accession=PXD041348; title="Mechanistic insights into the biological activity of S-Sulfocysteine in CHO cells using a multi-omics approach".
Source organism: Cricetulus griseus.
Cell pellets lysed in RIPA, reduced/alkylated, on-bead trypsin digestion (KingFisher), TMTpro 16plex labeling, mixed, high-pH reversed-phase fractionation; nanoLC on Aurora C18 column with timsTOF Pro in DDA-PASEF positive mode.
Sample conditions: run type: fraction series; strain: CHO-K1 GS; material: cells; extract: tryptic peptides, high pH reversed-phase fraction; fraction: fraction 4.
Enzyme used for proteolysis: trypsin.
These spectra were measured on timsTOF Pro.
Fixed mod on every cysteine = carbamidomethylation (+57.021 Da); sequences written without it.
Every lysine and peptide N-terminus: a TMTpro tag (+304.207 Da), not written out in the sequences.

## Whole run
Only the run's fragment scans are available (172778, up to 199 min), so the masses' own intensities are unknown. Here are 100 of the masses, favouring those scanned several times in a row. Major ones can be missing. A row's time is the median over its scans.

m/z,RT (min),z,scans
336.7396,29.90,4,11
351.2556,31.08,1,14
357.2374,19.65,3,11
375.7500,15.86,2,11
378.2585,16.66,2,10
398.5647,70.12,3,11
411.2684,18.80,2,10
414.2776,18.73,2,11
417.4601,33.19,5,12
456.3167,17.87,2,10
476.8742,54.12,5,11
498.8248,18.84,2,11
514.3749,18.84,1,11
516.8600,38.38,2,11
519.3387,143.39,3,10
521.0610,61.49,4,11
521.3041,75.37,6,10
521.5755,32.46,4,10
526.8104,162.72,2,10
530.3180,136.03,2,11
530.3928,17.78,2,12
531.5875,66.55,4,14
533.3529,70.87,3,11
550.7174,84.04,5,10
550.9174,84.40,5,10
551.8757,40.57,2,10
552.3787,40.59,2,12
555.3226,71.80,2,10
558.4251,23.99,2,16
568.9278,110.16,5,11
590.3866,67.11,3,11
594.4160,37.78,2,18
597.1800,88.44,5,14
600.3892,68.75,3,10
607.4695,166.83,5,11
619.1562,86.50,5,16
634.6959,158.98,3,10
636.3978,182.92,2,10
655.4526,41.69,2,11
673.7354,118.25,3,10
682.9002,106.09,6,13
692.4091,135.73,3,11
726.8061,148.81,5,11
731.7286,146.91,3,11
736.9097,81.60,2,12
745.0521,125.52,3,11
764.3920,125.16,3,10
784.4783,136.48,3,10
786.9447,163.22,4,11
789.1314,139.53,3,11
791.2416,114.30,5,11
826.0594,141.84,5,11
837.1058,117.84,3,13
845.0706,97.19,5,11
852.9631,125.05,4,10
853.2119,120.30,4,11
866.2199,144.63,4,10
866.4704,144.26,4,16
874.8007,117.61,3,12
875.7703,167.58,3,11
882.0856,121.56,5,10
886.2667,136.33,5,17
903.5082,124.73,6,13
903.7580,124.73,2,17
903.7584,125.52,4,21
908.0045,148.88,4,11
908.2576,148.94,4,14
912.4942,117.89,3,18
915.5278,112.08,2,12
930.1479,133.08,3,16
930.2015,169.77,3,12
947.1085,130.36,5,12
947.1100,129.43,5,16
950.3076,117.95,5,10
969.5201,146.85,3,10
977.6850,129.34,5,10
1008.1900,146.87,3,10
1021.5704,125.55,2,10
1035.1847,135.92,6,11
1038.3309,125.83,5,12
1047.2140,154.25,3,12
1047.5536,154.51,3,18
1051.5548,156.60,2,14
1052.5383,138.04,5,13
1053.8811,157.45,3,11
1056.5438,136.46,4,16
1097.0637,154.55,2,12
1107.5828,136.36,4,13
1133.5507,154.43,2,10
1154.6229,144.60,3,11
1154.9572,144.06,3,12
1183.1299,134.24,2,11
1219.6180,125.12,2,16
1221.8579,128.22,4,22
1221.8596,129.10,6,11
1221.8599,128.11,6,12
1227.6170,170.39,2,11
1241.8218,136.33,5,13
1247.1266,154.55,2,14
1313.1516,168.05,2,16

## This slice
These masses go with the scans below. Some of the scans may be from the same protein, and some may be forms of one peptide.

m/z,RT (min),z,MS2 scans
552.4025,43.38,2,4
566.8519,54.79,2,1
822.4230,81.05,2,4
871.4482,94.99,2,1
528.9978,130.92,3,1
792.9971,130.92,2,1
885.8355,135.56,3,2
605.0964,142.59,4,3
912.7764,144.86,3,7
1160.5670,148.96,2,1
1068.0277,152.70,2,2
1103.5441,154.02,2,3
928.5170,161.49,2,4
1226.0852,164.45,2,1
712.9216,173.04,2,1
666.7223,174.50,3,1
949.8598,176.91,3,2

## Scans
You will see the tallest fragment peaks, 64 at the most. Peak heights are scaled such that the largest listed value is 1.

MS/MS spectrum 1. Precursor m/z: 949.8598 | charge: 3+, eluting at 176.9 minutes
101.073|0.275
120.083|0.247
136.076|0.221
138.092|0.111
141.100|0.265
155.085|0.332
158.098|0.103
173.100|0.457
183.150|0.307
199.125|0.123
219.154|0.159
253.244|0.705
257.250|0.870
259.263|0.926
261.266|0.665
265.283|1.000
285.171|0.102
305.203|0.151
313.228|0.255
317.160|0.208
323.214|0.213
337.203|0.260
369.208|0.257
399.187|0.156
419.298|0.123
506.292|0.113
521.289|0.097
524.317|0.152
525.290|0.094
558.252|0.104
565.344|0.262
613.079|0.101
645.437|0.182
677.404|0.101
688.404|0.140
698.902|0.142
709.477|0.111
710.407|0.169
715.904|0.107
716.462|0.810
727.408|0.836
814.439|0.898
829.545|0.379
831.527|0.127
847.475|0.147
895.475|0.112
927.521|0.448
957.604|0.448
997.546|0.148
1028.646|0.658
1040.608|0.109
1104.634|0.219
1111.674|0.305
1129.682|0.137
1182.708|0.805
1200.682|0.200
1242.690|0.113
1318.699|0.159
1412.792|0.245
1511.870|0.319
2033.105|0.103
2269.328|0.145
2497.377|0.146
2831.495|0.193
Ion assignments:
mz,ion
727.408,y7
814.439,y8 +S
927.521,y9 +L
1040.608,y10 +I
1318.699,y12 +YD
716.462,b4
829.545,b5 +I
957.604,b6 +Q
1028.646,b7 +A
1129.682,b8 +T
1111.674,b8-H2O
1182.708,b9-H2O
1412.792,b11-H2O
1511.870,b12-H2O
136.076,imm(Y)
Candidate: LVQAIQATAETVYDILSPASPISR (highly likely, 90%)
Source protein: Autophagy-related protein 2 homolog A isoform X4 (Atg2a, A0A9J7FNC8)

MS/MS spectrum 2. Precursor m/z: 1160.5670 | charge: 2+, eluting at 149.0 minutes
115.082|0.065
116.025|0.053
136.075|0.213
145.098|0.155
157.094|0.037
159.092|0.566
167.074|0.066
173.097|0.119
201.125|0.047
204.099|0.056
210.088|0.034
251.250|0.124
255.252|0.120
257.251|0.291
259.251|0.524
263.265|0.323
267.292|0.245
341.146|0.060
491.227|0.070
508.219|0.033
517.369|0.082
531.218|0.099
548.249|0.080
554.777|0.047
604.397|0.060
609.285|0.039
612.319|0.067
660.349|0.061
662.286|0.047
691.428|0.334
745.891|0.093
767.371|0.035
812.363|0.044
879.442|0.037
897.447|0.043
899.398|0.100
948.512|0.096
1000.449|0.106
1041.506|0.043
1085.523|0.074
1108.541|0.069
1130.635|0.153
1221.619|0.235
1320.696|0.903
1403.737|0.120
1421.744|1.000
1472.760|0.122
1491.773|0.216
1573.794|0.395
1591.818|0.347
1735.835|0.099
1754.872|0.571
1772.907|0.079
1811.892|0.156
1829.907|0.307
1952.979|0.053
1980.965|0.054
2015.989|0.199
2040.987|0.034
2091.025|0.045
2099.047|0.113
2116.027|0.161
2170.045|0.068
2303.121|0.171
Ion assignments:
mz,ion
204.099,y2 +AN
491.227,y4 +WT
548.249,y5 +G
812.363,y7 +TY
899.398,y8 +S
1000.449,y9 +T
517.369,b2 +LV
604.397,b3 +S
691.428,b4 +S
948.512,b6 +PC
1108.541,b7 +C
1221.619,b8 +I
1320.696,b9 +V
1421.744,b10 +T
1772.907,b13 +STY
1829.907,b14 +G
2015.989,b15 +W
531.218,y5-NH3
1403.737,b10-H2O
1591.818,b12-H2O
1754.872,b13-H2O
1811.892,b14-H2O
2099.047,b16-H2O
2170.045,b17-H2O
201.125,internal VT
508.219,internal TYGW
136.075,imm(Y)
159.092,imm(W)
Candidate: LVSSPCCIVTSTYGWTAN (almost certain, 99%)
Source protein: Heat shock protein 90 alpha (cytosolic), class B member 1 (LOC100754792, A0A8C2MUK8)

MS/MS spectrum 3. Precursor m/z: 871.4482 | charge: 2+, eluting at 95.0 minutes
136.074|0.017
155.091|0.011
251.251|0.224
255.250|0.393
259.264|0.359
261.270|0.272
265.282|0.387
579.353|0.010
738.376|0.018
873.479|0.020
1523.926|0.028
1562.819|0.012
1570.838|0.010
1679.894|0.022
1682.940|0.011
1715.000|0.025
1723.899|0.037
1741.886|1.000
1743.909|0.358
Ion assignments:
mz,ion
738.376,b4
579.353,a3
1741.886,precursor
136.074,imm(Y)
Candidate: NSTMGYMMAK (about even, 60%)
Source protein: Heat shock protein 90 alpha (cytosolic), class B member 1 (LOC100754792, A0A8C2MUK8), if the peptide is right

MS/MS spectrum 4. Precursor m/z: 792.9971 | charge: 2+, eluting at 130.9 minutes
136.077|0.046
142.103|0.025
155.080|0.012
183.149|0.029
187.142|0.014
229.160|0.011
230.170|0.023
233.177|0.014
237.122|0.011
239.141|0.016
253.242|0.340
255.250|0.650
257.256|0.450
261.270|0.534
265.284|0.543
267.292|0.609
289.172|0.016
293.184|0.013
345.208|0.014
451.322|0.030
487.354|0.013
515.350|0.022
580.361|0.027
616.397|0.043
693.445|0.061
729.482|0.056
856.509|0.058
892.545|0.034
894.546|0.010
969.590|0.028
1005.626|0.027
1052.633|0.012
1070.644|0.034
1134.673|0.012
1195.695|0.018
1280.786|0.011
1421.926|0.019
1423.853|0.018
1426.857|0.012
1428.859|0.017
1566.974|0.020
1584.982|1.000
Ion assignments:
mz,ion
451.322,y1 +K
580.361,y2 +E
693.445,y3 +L
856.509,y4 +Y
969.590,y5 +L
1070.644,y6 +T
515.350,b2 +PI
616.397,b3 +T
729.482,b4 +L
892.545,b5 +Y
1005.626,b6 +L
1134.673,b7 +E
1052.633,y6-H2O
487.354,a2
1584.982,precursor
136.077,imm(Y)
Candidate: PITLYLEK (highly likely, 90%)
Source protein: Heat shock protein 90 alpha (cytosolic), class B member 1 (LOC100754792, A0A8C2MUK8)

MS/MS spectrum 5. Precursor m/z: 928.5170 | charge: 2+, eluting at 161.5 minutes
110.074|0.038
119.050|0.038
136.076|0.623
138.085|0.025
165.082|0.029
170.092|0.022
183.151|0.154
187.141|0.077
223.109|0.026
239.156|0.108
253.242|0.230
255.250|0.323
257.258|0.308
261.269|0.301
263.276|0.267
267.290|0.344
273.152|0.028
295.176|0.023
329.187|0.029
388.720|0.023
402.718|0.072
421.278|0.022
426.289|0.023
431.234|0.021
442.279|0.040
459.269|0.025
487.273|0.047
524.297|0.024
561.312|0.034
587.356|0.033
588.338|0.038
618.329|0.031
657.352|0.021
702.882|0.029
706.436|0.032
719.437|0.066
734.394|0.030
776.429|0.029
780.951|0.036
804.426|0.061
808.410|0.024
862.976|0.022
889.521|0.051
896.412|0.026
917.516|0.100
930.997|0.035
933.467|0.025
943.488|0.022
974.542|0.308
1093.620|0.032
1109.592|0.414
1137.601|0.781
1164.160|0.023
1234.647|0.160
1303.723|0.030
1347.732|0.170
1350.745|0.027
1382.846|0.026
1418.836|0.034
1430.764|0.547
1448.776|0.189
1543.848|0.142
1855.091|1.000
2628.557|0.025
Ion assignments:
mz,ion
719.437,y6
442.279,b1 +H
657.352,b3 +SQ
804.426,b4 +F
917.516,b5 +I
974.542,b6 +G
1137.601,b7 +Y
1234.647,b8 +P
1347.732,b9 +I
1448.776,b10 +T
862.976,b12^2 +LY
1430.764,b10-H2O
1543.848,b11-H2O
889.521,a5
588.338,internal PITLY
110.074,imm(H)
136.076,imm(Y)
Candidate: HSQFIGYPITLYL (almost certain, 99%)
Source protein: Heat shock protein 90 alpha (cytosolic), class B member 1 (LOC100754792, A0A8C2MUK8)

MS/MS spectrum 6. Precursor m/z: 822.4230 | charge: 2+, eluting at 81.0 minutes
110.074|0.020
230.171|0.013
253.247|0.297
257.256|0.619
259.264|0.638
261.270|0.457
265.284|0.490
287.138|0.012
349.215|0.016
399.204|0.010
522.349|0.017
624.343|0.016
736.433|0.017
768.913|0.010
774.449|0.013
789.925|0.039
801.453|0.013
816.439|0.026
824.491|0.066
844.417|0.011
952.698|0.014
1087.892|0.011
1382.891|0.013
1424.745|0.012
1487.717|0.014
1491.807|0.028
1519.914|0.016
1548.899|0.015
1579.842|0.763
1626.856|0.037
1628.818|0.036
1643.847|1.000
Ion assignments:
mz,ion
522.349,y2 +AK
624.343,b3 +STM
844.417,b5 +GY
736.433,y4-CH4SO
1643.847,precursor
Candidate: STMGYM[+15.9949]MAK (less likely, 15%); alternatively STMGYMM[+15.9949]AK (less likely, 15%)
Source protein: Heat shock protein 90 alpha (cytosolic), class B member 1 (LOC100754792, A0A8C2MUK8), if the peptide is right

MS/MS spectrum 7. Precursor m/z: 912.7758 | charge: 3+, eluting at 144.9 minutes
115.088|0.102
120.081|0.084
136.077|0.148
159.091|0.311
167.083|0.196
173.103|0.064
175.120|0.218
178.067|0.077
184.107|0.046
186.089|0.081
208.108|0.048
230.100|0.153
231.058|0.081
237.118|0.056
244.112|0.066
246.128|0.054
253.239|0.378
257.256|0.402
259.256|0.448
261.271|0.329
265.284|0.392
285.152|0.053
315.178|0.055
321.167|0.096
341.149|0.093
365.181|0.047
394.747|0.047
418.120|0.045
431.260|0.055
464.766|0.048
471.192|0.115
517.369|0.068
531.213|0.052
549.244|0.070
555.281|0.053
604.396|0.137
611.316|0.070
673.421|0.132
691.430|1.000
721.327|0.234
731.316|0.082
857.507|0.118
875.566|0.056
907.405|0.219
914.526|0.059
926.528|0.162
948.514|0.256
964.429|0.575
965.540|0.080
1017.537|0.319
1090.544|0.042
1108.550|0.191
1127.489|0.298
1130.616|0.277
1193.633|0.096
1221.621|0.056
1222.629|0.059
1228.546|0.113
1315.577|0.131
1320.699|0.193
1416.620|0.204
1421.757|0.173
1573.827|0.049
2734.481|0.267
Compared with scan 2, this peptide measures about 416.19 Da heavier. Shared peaks include scan 2's b2, b3, b4, b6, b7, b8, b9 and b10. Shifted by that mass: that scan's y4 to 907.405 (y7 here), y5 to 964.429 (y8 here), y7 to 1228.546 (y10 here), y8 to 1315.577 (y11 here), y9 to 1416.620 (y12 here).
Ion assignments:
mz,ion
175.120,y1 +R
549.244,y4 +NME
721.327,y6 +TA
907.405,y7 +W
964.429,y8 +G
1127.489,y9 +Y
1228.546,y10 +T
1315.577,y11 +S
1416.620,y12 +T
517.369,b2 +LV
604.396,b3 +S
691.430,b4 +S
948.514,b6 +PC
1108.550,b7 +C
1221.621,b8 +I
1320.699,b9 +V
1421.757,b10 +T
673.421,b4-H2O
1090.544,b7-H2O
1193.633,a8
186.089,internal AN
418.120,internal PCC
731.316,internal PCCIVT
136.077,imm(Y)
159.091,imm(W)
1222.629,b8 13C
Candidate: LVSSPCCIVTSTYGWTANMER (almost certain, 99%)
Source protein: Heat shock protein 90 alpha (cytosolic), class B member 1 (LOC100754792, A0A8C2MUK8)

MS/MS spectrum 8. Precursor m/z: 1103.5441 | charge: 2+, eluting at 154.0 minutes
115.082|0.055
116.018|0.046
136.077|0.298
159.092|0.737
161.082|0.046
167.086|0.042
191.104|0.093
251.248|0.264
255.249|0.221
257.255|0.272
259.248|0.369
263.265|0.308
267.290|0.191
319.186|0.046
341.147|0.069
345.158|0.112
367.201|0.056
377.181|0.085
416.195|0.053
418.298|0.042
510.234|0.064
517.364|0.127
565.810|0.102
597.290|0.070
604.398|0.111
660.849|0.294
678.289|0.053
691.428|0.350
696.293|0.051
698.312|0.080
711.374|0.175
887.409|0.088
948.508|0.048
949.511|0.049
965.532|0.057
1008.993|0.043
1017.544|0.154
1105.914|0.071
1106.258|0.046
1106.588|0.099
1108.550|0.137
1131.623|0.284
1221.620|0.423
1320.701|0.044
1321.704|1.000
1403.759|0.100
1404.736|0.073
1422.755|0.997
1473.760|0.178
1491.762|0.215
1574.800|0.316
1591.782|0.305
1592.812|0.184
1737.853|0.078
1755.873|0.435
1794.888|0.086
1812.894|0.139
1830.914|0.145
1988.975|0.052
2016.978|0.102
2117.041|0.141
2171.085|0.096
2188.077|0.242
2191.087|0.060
Against scan 2, this peptide measures about 114.05 Da lighter. Recurring here: scan 2's b2, b3, b4, b6, b7, b8 and b9. Moved by the same mass: that scan's y4 to 377.181 (y3 here), y7 to 698.312 (y6 here).
Ion assignments:
mz,ion
191.104,y2 +TA
377.181,y3 +W
698.312,y6 +TYG
418.298,b1 +L
517.364,b2 +V
604.398,b3 +S
691.428,b4 +S
948.508,b6 +PC
1108.550,b7 +C
1221.620,b8 +I
1320.701,b9 +V
2117.041,b16
416.195,y4-H2O
1403.759,b10-H2O
345.158,internal GWT
136.077,imm(Y)
159.092,imm(W)
949.511,b6 13C
Candidate: LVSSPCCIVTSTYGWTA (almost certain, 99%)
Source protein: Heat shock protein 90 alpha (cytosolic), class B member 1 (LOC100754792, A0A8C2MUK8)

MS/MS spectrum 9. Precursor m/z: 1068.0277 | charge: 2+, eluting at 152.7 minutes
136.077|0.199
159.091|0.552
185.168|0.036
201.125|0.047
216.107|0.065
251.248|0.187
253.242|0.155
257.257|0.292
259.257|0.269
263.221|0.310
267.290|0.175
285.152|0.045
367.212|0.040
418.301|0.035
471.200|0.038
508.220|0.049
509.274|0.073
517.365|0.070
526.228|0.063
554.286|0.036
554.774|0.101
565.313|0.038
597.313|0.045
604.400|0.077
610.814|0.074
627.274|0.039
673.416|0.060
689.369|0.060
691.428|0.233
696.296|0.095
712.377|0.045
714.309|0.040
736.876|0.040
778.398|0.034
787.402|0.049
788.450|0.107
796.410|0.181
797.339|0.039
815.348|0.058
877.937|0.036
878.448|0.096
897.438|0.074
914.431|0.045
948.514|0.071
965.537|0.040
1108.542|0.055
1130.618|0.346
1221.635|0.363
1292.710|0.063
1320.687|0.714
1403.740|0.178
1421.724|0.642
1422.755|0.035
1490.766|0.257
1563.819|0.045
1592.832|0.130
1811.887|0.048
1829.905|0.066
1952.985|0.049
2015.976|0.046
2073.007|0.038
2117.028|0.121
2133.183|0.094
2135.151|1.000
Relative to scan 8, this peptide measures about 71.03 Da lighter. Recurring here: that scan's b1, b2, b3, b4, b6, b7, b8 and b9. Shifted by that mass: that scan's y6 to 627.274 (y5 here).
Ion assignments:
mz,ion
526.228,y4
627.274,y5 +T
714.309,y6 +S
815.348,y7 +T
914.431,y8 +V
418.301,b1 +L
517.365,b2 +V
604.400,b3 +S
691.428,b4 +S
948.514,b6 +PC
1108.542,b7 +C
1221.635,b8 +I
1320.687,b9 +V
1421.724,b10 +T
1829.905,b14
2015.976,b15 +W
508.220,y4-H2O
696.296,y6-H2O
797.339,y7-H2O
673.416,b4-H2O
1403.740,b10-H2O
1490.766,b11-H2O
1811.887,b14-H2O
136.077,imm(Y)
159.091,imm(W)
Candidate: LVSSPCCIVTSTYGWT (almost certain, 99%)
Source protein: Heat shock protein 90 alpha (cytosolic), class B member 1 (LOC100754792, A0A8C2MUK8)

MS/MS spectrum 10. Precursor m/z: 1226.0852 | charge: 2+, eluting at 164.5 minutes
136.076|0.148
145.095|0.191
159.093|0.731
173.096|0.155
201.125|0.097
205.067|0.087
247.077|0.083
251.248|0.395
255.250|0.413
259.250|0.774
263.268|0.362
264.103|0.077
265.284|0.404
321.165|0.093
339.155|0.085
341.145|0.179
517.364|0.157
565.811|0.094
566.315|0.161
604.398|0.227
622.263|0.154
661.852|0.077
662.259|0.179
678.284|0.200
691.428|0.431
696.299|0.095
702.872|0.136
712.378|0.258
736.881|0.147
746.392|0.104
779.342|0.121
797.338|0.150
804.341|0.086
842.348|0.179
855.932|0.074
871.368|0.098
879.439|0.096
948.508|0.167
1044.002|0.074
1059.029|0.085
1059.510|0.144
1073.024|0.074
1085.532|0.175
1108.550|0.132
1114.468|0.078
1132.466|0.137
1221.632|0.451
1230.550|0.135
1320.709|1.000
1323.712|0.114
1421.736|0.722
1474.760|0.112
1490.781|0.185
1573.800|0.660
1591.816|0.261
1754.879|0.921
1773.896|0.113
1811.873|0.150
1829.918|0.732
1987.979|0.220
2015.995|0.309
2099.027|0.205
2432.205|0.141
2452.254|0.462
Against scan 2, this peptide measures about 131.04 Da heavier. Shared peaks include scan 2's b4, b6, b7, b8, b9, b10, b14 and b15. Shifted by that mass: that scan's y4 to 622.263 (y5 here).
Ion assignments:
mz,ion
264.103,y2 +NM
622.263,y5 +WTA
842.348,y7 +YG
1230.550,y11
517.364,b2 +LV
604.398,b3 +S
691.428,b4 +S
948.508,b6 +PC
1108.550,b7 +C
1221.632,b8 +I
1320.709,b9 +V
1421.736,b10 +T
1829.918,b14
2015.995,b15 +W
247.077,y2-NH3
662.259,y6-NH3
1114.468,y10-NH3
1490.781,b11-H2O
1591.816,b12-H2O
1754.879,b13-H2O
1811.873,b14-H2O
2099.027,b16-H2O
201.125,internal VT
136.076,imm(Y)
159.093,imm(W)
Candidate: LVSSPCCIVTSTYGWTANM (almost certain, 99%)
Source protein: Heat shock protein 90 alpha (cytosolic), class B member 1 (LOC100754792, A0A8C2MUK8)

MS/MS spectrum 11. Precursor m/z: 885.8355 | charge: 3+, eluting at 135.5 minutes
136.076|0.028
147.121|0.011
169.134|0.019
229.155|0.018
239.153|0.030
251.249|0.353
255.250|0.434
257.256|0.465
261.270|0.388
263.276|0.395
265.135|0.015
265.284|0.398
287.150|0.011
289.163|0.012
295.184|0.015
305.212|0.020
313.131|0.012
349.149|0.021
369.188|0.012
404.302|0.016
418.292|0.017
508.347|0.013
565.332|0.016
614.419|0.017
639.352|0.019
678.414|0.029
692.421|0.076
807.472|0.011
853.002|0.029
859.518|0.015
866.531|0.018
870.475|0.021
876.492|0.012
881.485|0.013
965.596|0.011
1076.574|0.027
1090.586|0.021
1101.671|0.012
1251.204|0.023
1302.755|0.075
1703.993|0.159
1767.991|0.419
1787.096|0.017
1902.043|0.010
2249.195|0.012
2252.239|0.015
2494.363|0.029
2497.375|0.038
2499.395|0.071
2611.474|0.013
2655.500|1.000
Ion assignments:
mz,ion
870.475,y8
1302.755,y9 +K
2252.239,y17
866.531,b5
965.596,b6 +V
2655.500,precursor
305.212,whole tag
Candidate: VFTTLVLCDKPVVSESPR (highly likely, 90%)
Source protein: Superkiller complex protein 2 (I79_016437, G3HZD7)

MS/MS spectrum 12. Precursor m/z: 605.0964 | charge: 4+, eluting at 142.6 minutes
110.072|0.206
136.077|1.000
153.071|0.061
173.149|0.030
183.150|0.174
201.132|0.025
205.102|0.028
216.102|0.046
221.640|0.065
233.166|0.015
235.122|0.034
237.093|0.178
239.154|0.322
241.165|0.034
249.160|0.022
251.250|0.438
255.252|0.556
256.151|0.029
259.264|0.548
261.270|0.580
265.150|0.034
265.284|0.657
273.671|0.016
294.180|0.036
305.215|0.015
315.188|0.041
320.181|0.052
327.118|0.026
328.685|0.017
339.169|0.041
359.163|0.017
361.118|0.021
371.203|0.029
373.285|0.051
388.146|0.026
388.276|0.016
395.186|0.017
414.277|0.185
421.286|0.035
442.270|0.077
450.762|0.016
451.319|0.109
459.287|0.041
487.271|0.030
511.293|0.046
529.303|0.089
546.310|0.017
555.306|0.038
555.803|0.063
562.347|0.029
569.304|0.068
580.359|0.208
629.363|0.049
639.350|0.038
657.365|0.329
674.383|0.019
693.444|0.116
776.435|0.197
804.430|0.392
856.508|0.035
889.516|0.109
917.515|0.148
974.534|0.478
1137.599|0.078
Against scan 5, the neutral mass is about 561.34 Da heavier. Shared peaks include that scan's b1, b3, b4, b5, b6 and b7.
Ion assignments:
mz,ion
451.319,y1 +K
580.359,y2 +E
693.444,y3 +L
856.508,y4 +Y
442.270,b1 +H
221.640,b1^2
529.303,b2 +S
657.365,b3 +Q
804.430,b4 +F
917.515,b5 +I
974.534,b6 +G
1137.599,b7 +Y
569.304,b7^2
562.347,y2-H2O
511.293,b2-H2O
256.151,b2-H2O^2
639.350,b3-H2O
320.181,b3-H2O^2
414.277,a1
629.363,a3
776.435,a4
889.516,a5
110.072,imm(H)
136.077,imm(Y)
305.215,whole tag
Candidate: HSQFIGYPITLYLEK (almost certain, 99%)
Source protein: Heat shock protein 90 alpha (cytosolic), class B member 1 (LOC100754792, A0A8C2MUK8)

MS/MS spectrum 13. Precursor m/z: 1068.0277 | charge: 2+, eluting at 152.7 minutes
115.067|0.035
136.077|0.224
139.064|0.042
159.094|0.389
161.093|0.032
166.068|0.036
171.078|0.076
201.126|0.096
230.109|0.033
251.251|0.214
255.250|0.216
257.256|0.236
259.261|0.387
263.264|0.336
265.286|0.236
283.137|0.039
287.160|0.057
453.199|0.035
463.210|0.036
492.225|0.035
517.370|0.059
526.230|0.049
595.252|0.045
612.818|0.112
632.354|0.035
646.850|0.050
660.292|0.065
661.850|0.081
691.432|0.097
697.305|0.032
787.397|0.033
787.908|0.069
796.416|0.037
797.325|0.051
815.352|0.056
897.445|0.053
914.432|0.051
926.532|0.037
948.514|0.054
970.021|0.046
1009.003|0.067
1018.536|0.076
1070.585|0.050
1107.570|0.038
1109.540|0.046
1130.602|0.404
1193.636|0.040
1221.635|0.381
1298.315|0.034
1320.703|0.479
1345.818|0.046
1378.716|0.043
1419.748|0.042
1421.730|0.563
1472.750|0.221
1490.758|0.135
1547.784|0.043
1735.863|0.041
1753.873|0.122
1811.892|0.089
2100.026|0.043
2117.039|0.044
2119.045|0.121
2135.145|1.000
The same precursor as scan 9 and at about the same time. Shared peaks include that scan's b4, b6, b8, b9, b10, y4, y7 and y8.
Ion assignments:
mz,ion
526.230,y4
815.352,y7 +TST
914.432,y8 +V
517.370,b2 +LV
691.432,b4 +SS
948.514,b6 +PC
1221.635,b8 +CI
1320.703,b9 +V
1421.730,b10 +T
1490.758,b11-H2O
1811.892,b14-H2O
1193.636,a8
453.199,internal TSTY
136.077,imm(Y)
159.094,imm(W)
Candidate: LVSSPCCIVTSTYGWT (more likely than not, 80%)
Source protein: Heat shock protein 90 alpha (cytosolic), class B member 1 (LOC100754792, A0A8C2MUK8), if the peptide is right

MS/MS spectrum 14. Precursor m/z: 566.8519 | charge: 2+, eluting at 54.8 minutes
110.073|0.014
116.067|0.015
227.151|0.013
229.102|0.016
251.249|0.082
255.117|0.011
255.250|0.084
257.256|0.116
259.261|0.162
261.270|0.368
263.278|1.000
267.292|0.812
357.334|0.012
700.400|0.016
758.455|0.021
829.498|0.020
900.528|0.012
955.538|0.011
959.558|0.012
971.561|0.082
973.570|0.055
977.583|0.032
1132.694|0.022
Ion assignments: none made
Candidate: no confident match

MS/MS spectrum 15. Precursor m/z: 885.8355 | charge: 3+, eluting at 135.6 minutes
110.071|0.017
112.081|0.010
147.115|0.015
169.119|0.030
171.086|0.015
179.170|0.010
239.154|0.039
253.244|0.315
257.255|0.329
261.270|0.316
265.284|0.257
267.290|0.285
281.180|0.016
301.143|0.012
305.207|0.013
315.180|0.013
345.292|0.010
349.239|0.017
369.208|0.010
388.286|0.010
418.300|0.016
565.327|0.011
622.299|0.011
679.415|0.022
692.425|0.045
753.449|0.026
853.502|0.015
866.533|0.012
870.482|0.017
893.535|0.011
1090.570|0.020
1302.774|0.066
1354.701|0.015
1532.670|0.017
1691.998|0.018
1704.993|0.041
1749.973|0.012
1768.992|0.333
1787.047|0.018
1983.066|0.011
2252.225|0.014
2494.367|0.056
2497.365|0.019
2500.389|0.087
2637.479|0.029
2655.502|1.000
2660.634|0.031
The same precursor as scan 11 and at about the same time. The peaks in common include scan 11's b5, y8, y9 and y17.
Ion assignments:
mz,ion
870.482,y8
1302.774,y9 +K
2252.225,y17
753.449,b4
866.533,b5 +L
893.535,b10^2
2655.502,precursor
Candidate: VFTTLVLCDKPVVSESPR (highly likely, 90%)
Source protein: Superkiller complex protein 2 (I79_016437, G3HZD7)

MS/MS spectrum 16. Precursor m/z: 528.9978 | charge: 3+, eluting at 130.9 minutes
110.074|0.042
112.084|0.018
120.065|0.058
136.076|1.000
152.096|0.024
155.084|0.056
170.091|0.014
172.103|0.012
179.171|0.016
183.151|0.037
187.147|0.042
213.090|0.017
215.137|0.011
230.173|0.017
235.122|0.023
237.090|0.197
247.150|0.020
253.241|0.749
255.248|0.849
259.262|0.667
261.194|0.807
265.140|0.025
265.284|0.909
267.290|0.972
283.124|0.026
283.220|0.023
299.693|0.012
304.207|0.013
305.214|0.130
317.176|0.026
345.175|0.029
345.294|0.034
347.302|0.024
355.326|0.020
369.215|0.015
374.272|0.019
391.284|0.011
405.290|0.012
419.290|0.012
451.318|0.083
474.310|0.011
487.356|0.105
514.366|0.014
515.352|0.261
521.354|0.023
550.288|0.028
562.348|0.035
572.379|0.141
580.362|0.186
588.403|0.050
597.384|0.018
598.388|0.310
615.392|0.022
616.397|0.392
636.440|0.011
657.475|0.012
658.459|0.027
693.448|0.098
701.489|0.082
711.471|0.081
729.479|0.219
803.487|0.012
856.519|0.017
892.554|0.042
Same neutral mass as scan 4, in a different charge state and at about the same time. Recurring here: that scan's b2, b3, b4, b5, y1, y2, y3 and y4.
Ion assignments:
mz,ion
451.318,y1 +K
580.362,y2 +E
693.448,y3 +L
856.519,y4 +Y
515.352,b2 +PI
616.397,b3 +T
729.479,b4 +L
892.554,b5 +Y
562.348,y2-H2O
598.388,b3-H2O
711.471,b4-H2O
374.272,a1
487.356,a2
588.403,a3
701.489,a4
136.076,imm(Y)
305.214,whole tag
Candidate: PITLYLEK (almost certain, 99%)
Source protein: Heat shock protein 90 alpha (cytosolic), class B member 1 (LOC100754792, A0A8C2MUK8)

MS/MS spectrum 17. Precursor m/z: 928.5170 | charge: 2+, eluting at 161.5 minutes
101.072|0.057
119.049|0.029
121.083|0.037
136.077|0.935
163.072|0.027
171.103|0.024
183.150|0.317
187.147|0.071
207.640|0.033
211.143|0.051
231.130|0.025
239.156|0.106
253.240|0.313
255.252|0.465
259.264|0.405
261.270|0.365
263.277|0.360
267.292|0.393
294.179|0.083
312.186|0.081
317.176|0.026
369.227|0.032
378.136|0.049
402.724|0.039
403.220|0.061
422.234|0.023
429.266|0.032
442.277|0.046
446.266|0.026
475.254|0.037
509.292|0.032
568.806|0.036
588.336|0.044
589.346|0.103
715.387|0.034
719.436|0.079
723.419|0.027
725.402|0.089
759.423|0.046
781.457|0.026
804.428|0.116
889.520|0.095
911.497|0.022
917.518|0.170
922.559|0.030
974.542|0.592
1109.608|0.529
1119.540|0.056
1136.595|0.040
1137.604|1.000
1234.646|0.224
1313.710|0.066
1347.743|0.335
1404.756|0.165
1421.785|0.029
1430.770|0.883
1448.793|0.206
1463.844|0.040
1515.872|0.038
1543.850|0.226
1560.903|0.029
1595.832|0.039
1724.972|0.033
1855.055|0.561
The same precursor as scan 5 and at about the same time. Recurring here: that scan's b4, b5, b6, b7, b8, b9, b10 and y6.
Ion assignments:
mz,ion
509.292,y4
719.436,y6 +PI
442.277,b1 +H
804.428,b4 +SQF
917.518,b5 +I
974.542,b6 +G
1137.604,b7 +Y
1234.646,b8 +P
1347.743,b9 +I
1448.793,b10 +T
1430.770,b10-H2O
1543.850,b11-H2O
889.520,a5
1109.608,a7
183.150,internal PI-CO
211.143,internal PI
475.254,internal YPIT
101.072,imm(Q)
136.077,imm(Y)
Candidate: HSQFIGYPITLYL (almost certain, 99%)
Source protein: Heat shock protein 90 alpha (cytosolic), class B member 1 (LOC100754792, A0A8C2MUK8)

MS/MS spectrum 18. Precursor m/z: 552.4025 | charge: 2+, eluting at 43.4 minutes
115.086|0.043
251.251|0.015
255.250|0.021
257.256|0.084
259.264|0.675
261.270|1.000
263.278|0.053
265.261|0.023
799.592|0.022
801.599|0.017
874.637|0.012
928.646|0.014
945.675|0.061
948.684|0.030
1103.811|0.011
Ion assignments: none made
Candidate: unidentified

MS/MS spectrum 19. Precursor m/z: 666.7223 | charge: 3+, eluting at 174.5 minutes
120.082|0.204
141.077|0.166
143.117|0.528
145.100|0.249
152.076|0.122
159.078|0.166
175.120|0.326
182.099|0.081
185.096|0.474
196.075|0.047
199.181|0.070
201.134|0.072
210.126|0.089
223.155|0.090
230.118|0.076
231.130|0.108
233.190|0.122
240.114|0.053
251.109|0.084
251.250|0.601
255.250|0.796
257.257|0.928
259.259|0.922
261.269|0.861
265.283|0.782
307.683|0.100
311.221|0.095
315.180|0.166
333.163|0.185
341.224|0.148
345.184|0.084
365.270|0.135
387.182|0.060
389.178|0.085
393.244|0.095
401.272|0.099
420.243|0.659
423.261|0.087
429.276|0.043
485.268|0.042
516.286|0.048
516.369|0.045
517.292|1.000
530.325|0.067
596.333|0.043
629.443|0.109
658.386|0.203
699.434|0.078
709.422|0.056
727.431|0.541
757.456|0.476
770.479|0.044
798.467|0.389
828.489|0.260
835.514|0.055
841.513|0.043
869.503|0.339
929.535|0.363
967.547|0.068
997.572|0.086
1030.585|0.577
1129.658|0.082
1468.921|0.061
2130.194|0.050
Ion assignments:
mz,ion
175.120,y1 +R
530.325,y4 +ELL
658.386,y5 +Q
757.456,y6 +V
828.489,y7 +A
929.535,y8 +T
1030.585,y9 +T
1129.658,y10 +V
420.243,b1 +D
517.292,b2 +P
727.431,b4 +PL
798.467,b5 +A
869.503,b6 +A
596.333,b3-H2O
709.422,b4-H2O
699.434,a4
841.513,a6
Candidate: DPPLAAVTTAVQELLR (almost certain, 99%)
Source protein: Superkiller complex protein 2 (I79_016437, G3HZD7)

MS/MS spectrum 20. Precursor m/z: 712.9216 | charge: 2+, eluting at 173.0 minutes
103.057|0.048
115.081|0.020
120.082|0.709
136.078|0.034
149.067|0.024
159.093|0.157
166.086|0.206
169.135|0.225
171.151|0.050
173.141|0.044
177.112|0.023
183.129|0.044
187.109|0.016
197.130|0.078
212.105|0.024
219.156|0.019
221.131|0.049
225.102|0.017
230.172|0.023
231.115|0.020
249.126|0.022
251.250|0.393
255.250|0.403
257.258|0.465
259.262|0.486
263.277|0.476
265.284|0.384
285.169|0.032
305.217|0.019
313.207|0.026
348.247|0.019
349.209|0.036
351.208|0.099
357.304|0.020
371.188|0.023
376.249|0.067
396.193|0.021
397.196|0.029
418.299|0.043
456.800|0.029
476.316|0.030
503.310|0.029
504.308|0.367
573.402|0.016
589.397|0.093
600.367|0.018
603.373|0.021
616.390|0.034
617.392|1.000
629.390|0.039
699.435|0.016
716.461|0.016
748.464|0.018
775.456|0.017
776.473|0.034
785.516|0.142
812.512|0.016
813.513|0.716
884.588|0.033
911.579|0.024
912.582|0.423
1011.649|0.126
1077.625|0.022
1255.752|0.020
Ion assignments:
mz,ion
166.086,y1 +F
376.249,b1 +A
504.308,b2 +Q
617.392,b3 +L
813.513,b5 +PV
912.582,b6 +V
1011.649,b7 +V
249.126,y2-H2O
396.193,y3-H2O
600.367,b3-NH3
476.316,a2
589.397,a3
785.516,a5
884.588,a6
169.135,internal PV-CO
197.130,internal PV
120.082,imm(F)
Candidate: AQLPVVVFTF (almost certain, 99%)
Source protein: Superkiller complex protein 2 (I79_016437, G3HZD7)

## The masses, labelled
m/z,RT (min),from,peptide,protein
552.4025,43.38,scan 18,unassigned,-
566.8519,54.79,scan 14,unassigned,-
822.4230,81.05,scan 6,STMGYM[+15.9949]MAK (only a guess),"Heat shock protein 90 alpha (cytosolic), class B member 1 (A0A8C2MUK8), if the peptide is right"
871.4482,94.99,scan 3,NSTMGYMMAK (uncertain),"Heat shock protein 90 alpha (cytosolic), class B member 1 (A0A8C2MUK8), if the peptide is right"
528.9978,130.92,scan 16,PITLYLEK,"Heat shock protein 90 alpha (cytosolic), class B member 1 (A0A8C2MUK8)"
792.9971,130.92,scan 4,PITLYLEK,"Heat shock protein 90 alpha (cytosolic), class B member 1 (A0A8C2MUK8)"
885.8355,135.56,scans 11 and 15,VFTTLVLCDKPVVSESPR,Superkiller complex protein 2 (G3HZD7)
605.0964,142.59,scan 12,HSQFIGYPITLYLEK,"Heat shock protein 90 alpha (cytosolic), class B member 1 (A0A8C2MUK8)"
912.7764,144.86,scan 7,LVSSPCCIVTSTYGWTANMER,"Heat shock protein 90 alpha (cytosolic), class B member 1 (A0A8C2MUK8)"
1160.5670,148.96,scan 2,LVSSPCCIVTSTYGWTAN,"Heat shock protein 90 alpha (cytosolic), class B member 1 (A0A8C2MUK8)"
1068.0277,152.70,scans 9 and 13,LVSSPCCIVTSTYGWT,"Heat shock protein 90 alpha (cytosolic), class B member 1 (A0A8C2MUK8)"
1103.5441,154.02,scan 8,LVSSPCCIVTSTYGWTA,"Heat shock protein 90 alpha (cytosolic), class B member 1 (A0A8C2MUK8)"
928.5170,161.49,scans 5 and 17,HSQFIGYPITLYL,"Heat shock protein 90 alpha (cytosolic), class B member 1 (A0A8C2MUK8)"
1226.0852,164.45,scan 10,LVSSPCCIVTSTYGWTANM,"Heat shock protein 90 alpha (cytosolic), class B member 1 (A0A8C2MUK8)"
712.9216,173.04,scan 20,AQLPVVVFTF,Superkiller complex protein 2 (G3HZD7)
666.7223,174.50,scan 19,DPPLAAVTTAVQELLR,Superkiller complex protein 2 (G3HZD7)
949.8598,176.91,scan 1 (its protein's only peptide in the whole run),LVQAIQATAETVYDILSPASPISR,Atg2a (rests on one peptide)

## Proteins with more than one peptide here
- Scans 2, 4, 5, 7, 8, 9, 10, 12, 16 and 17: 8 peptides of Heat shock protein 90 alpha (cytosolic), class B member 1 (LOC100754792, A0A8C2MUK8). These scans cover residues 205-219 and 584-604 of its 724 residues. Scans 3, 6 and 13 may belong here too.
- Scans 11, 15, 19 and 20: 3 peptides of Superkiller complex protein 2 (I79_016437, G3HZD7). These scans cover residues 531-540, 836-853 and 922-937 of its 1316 residues.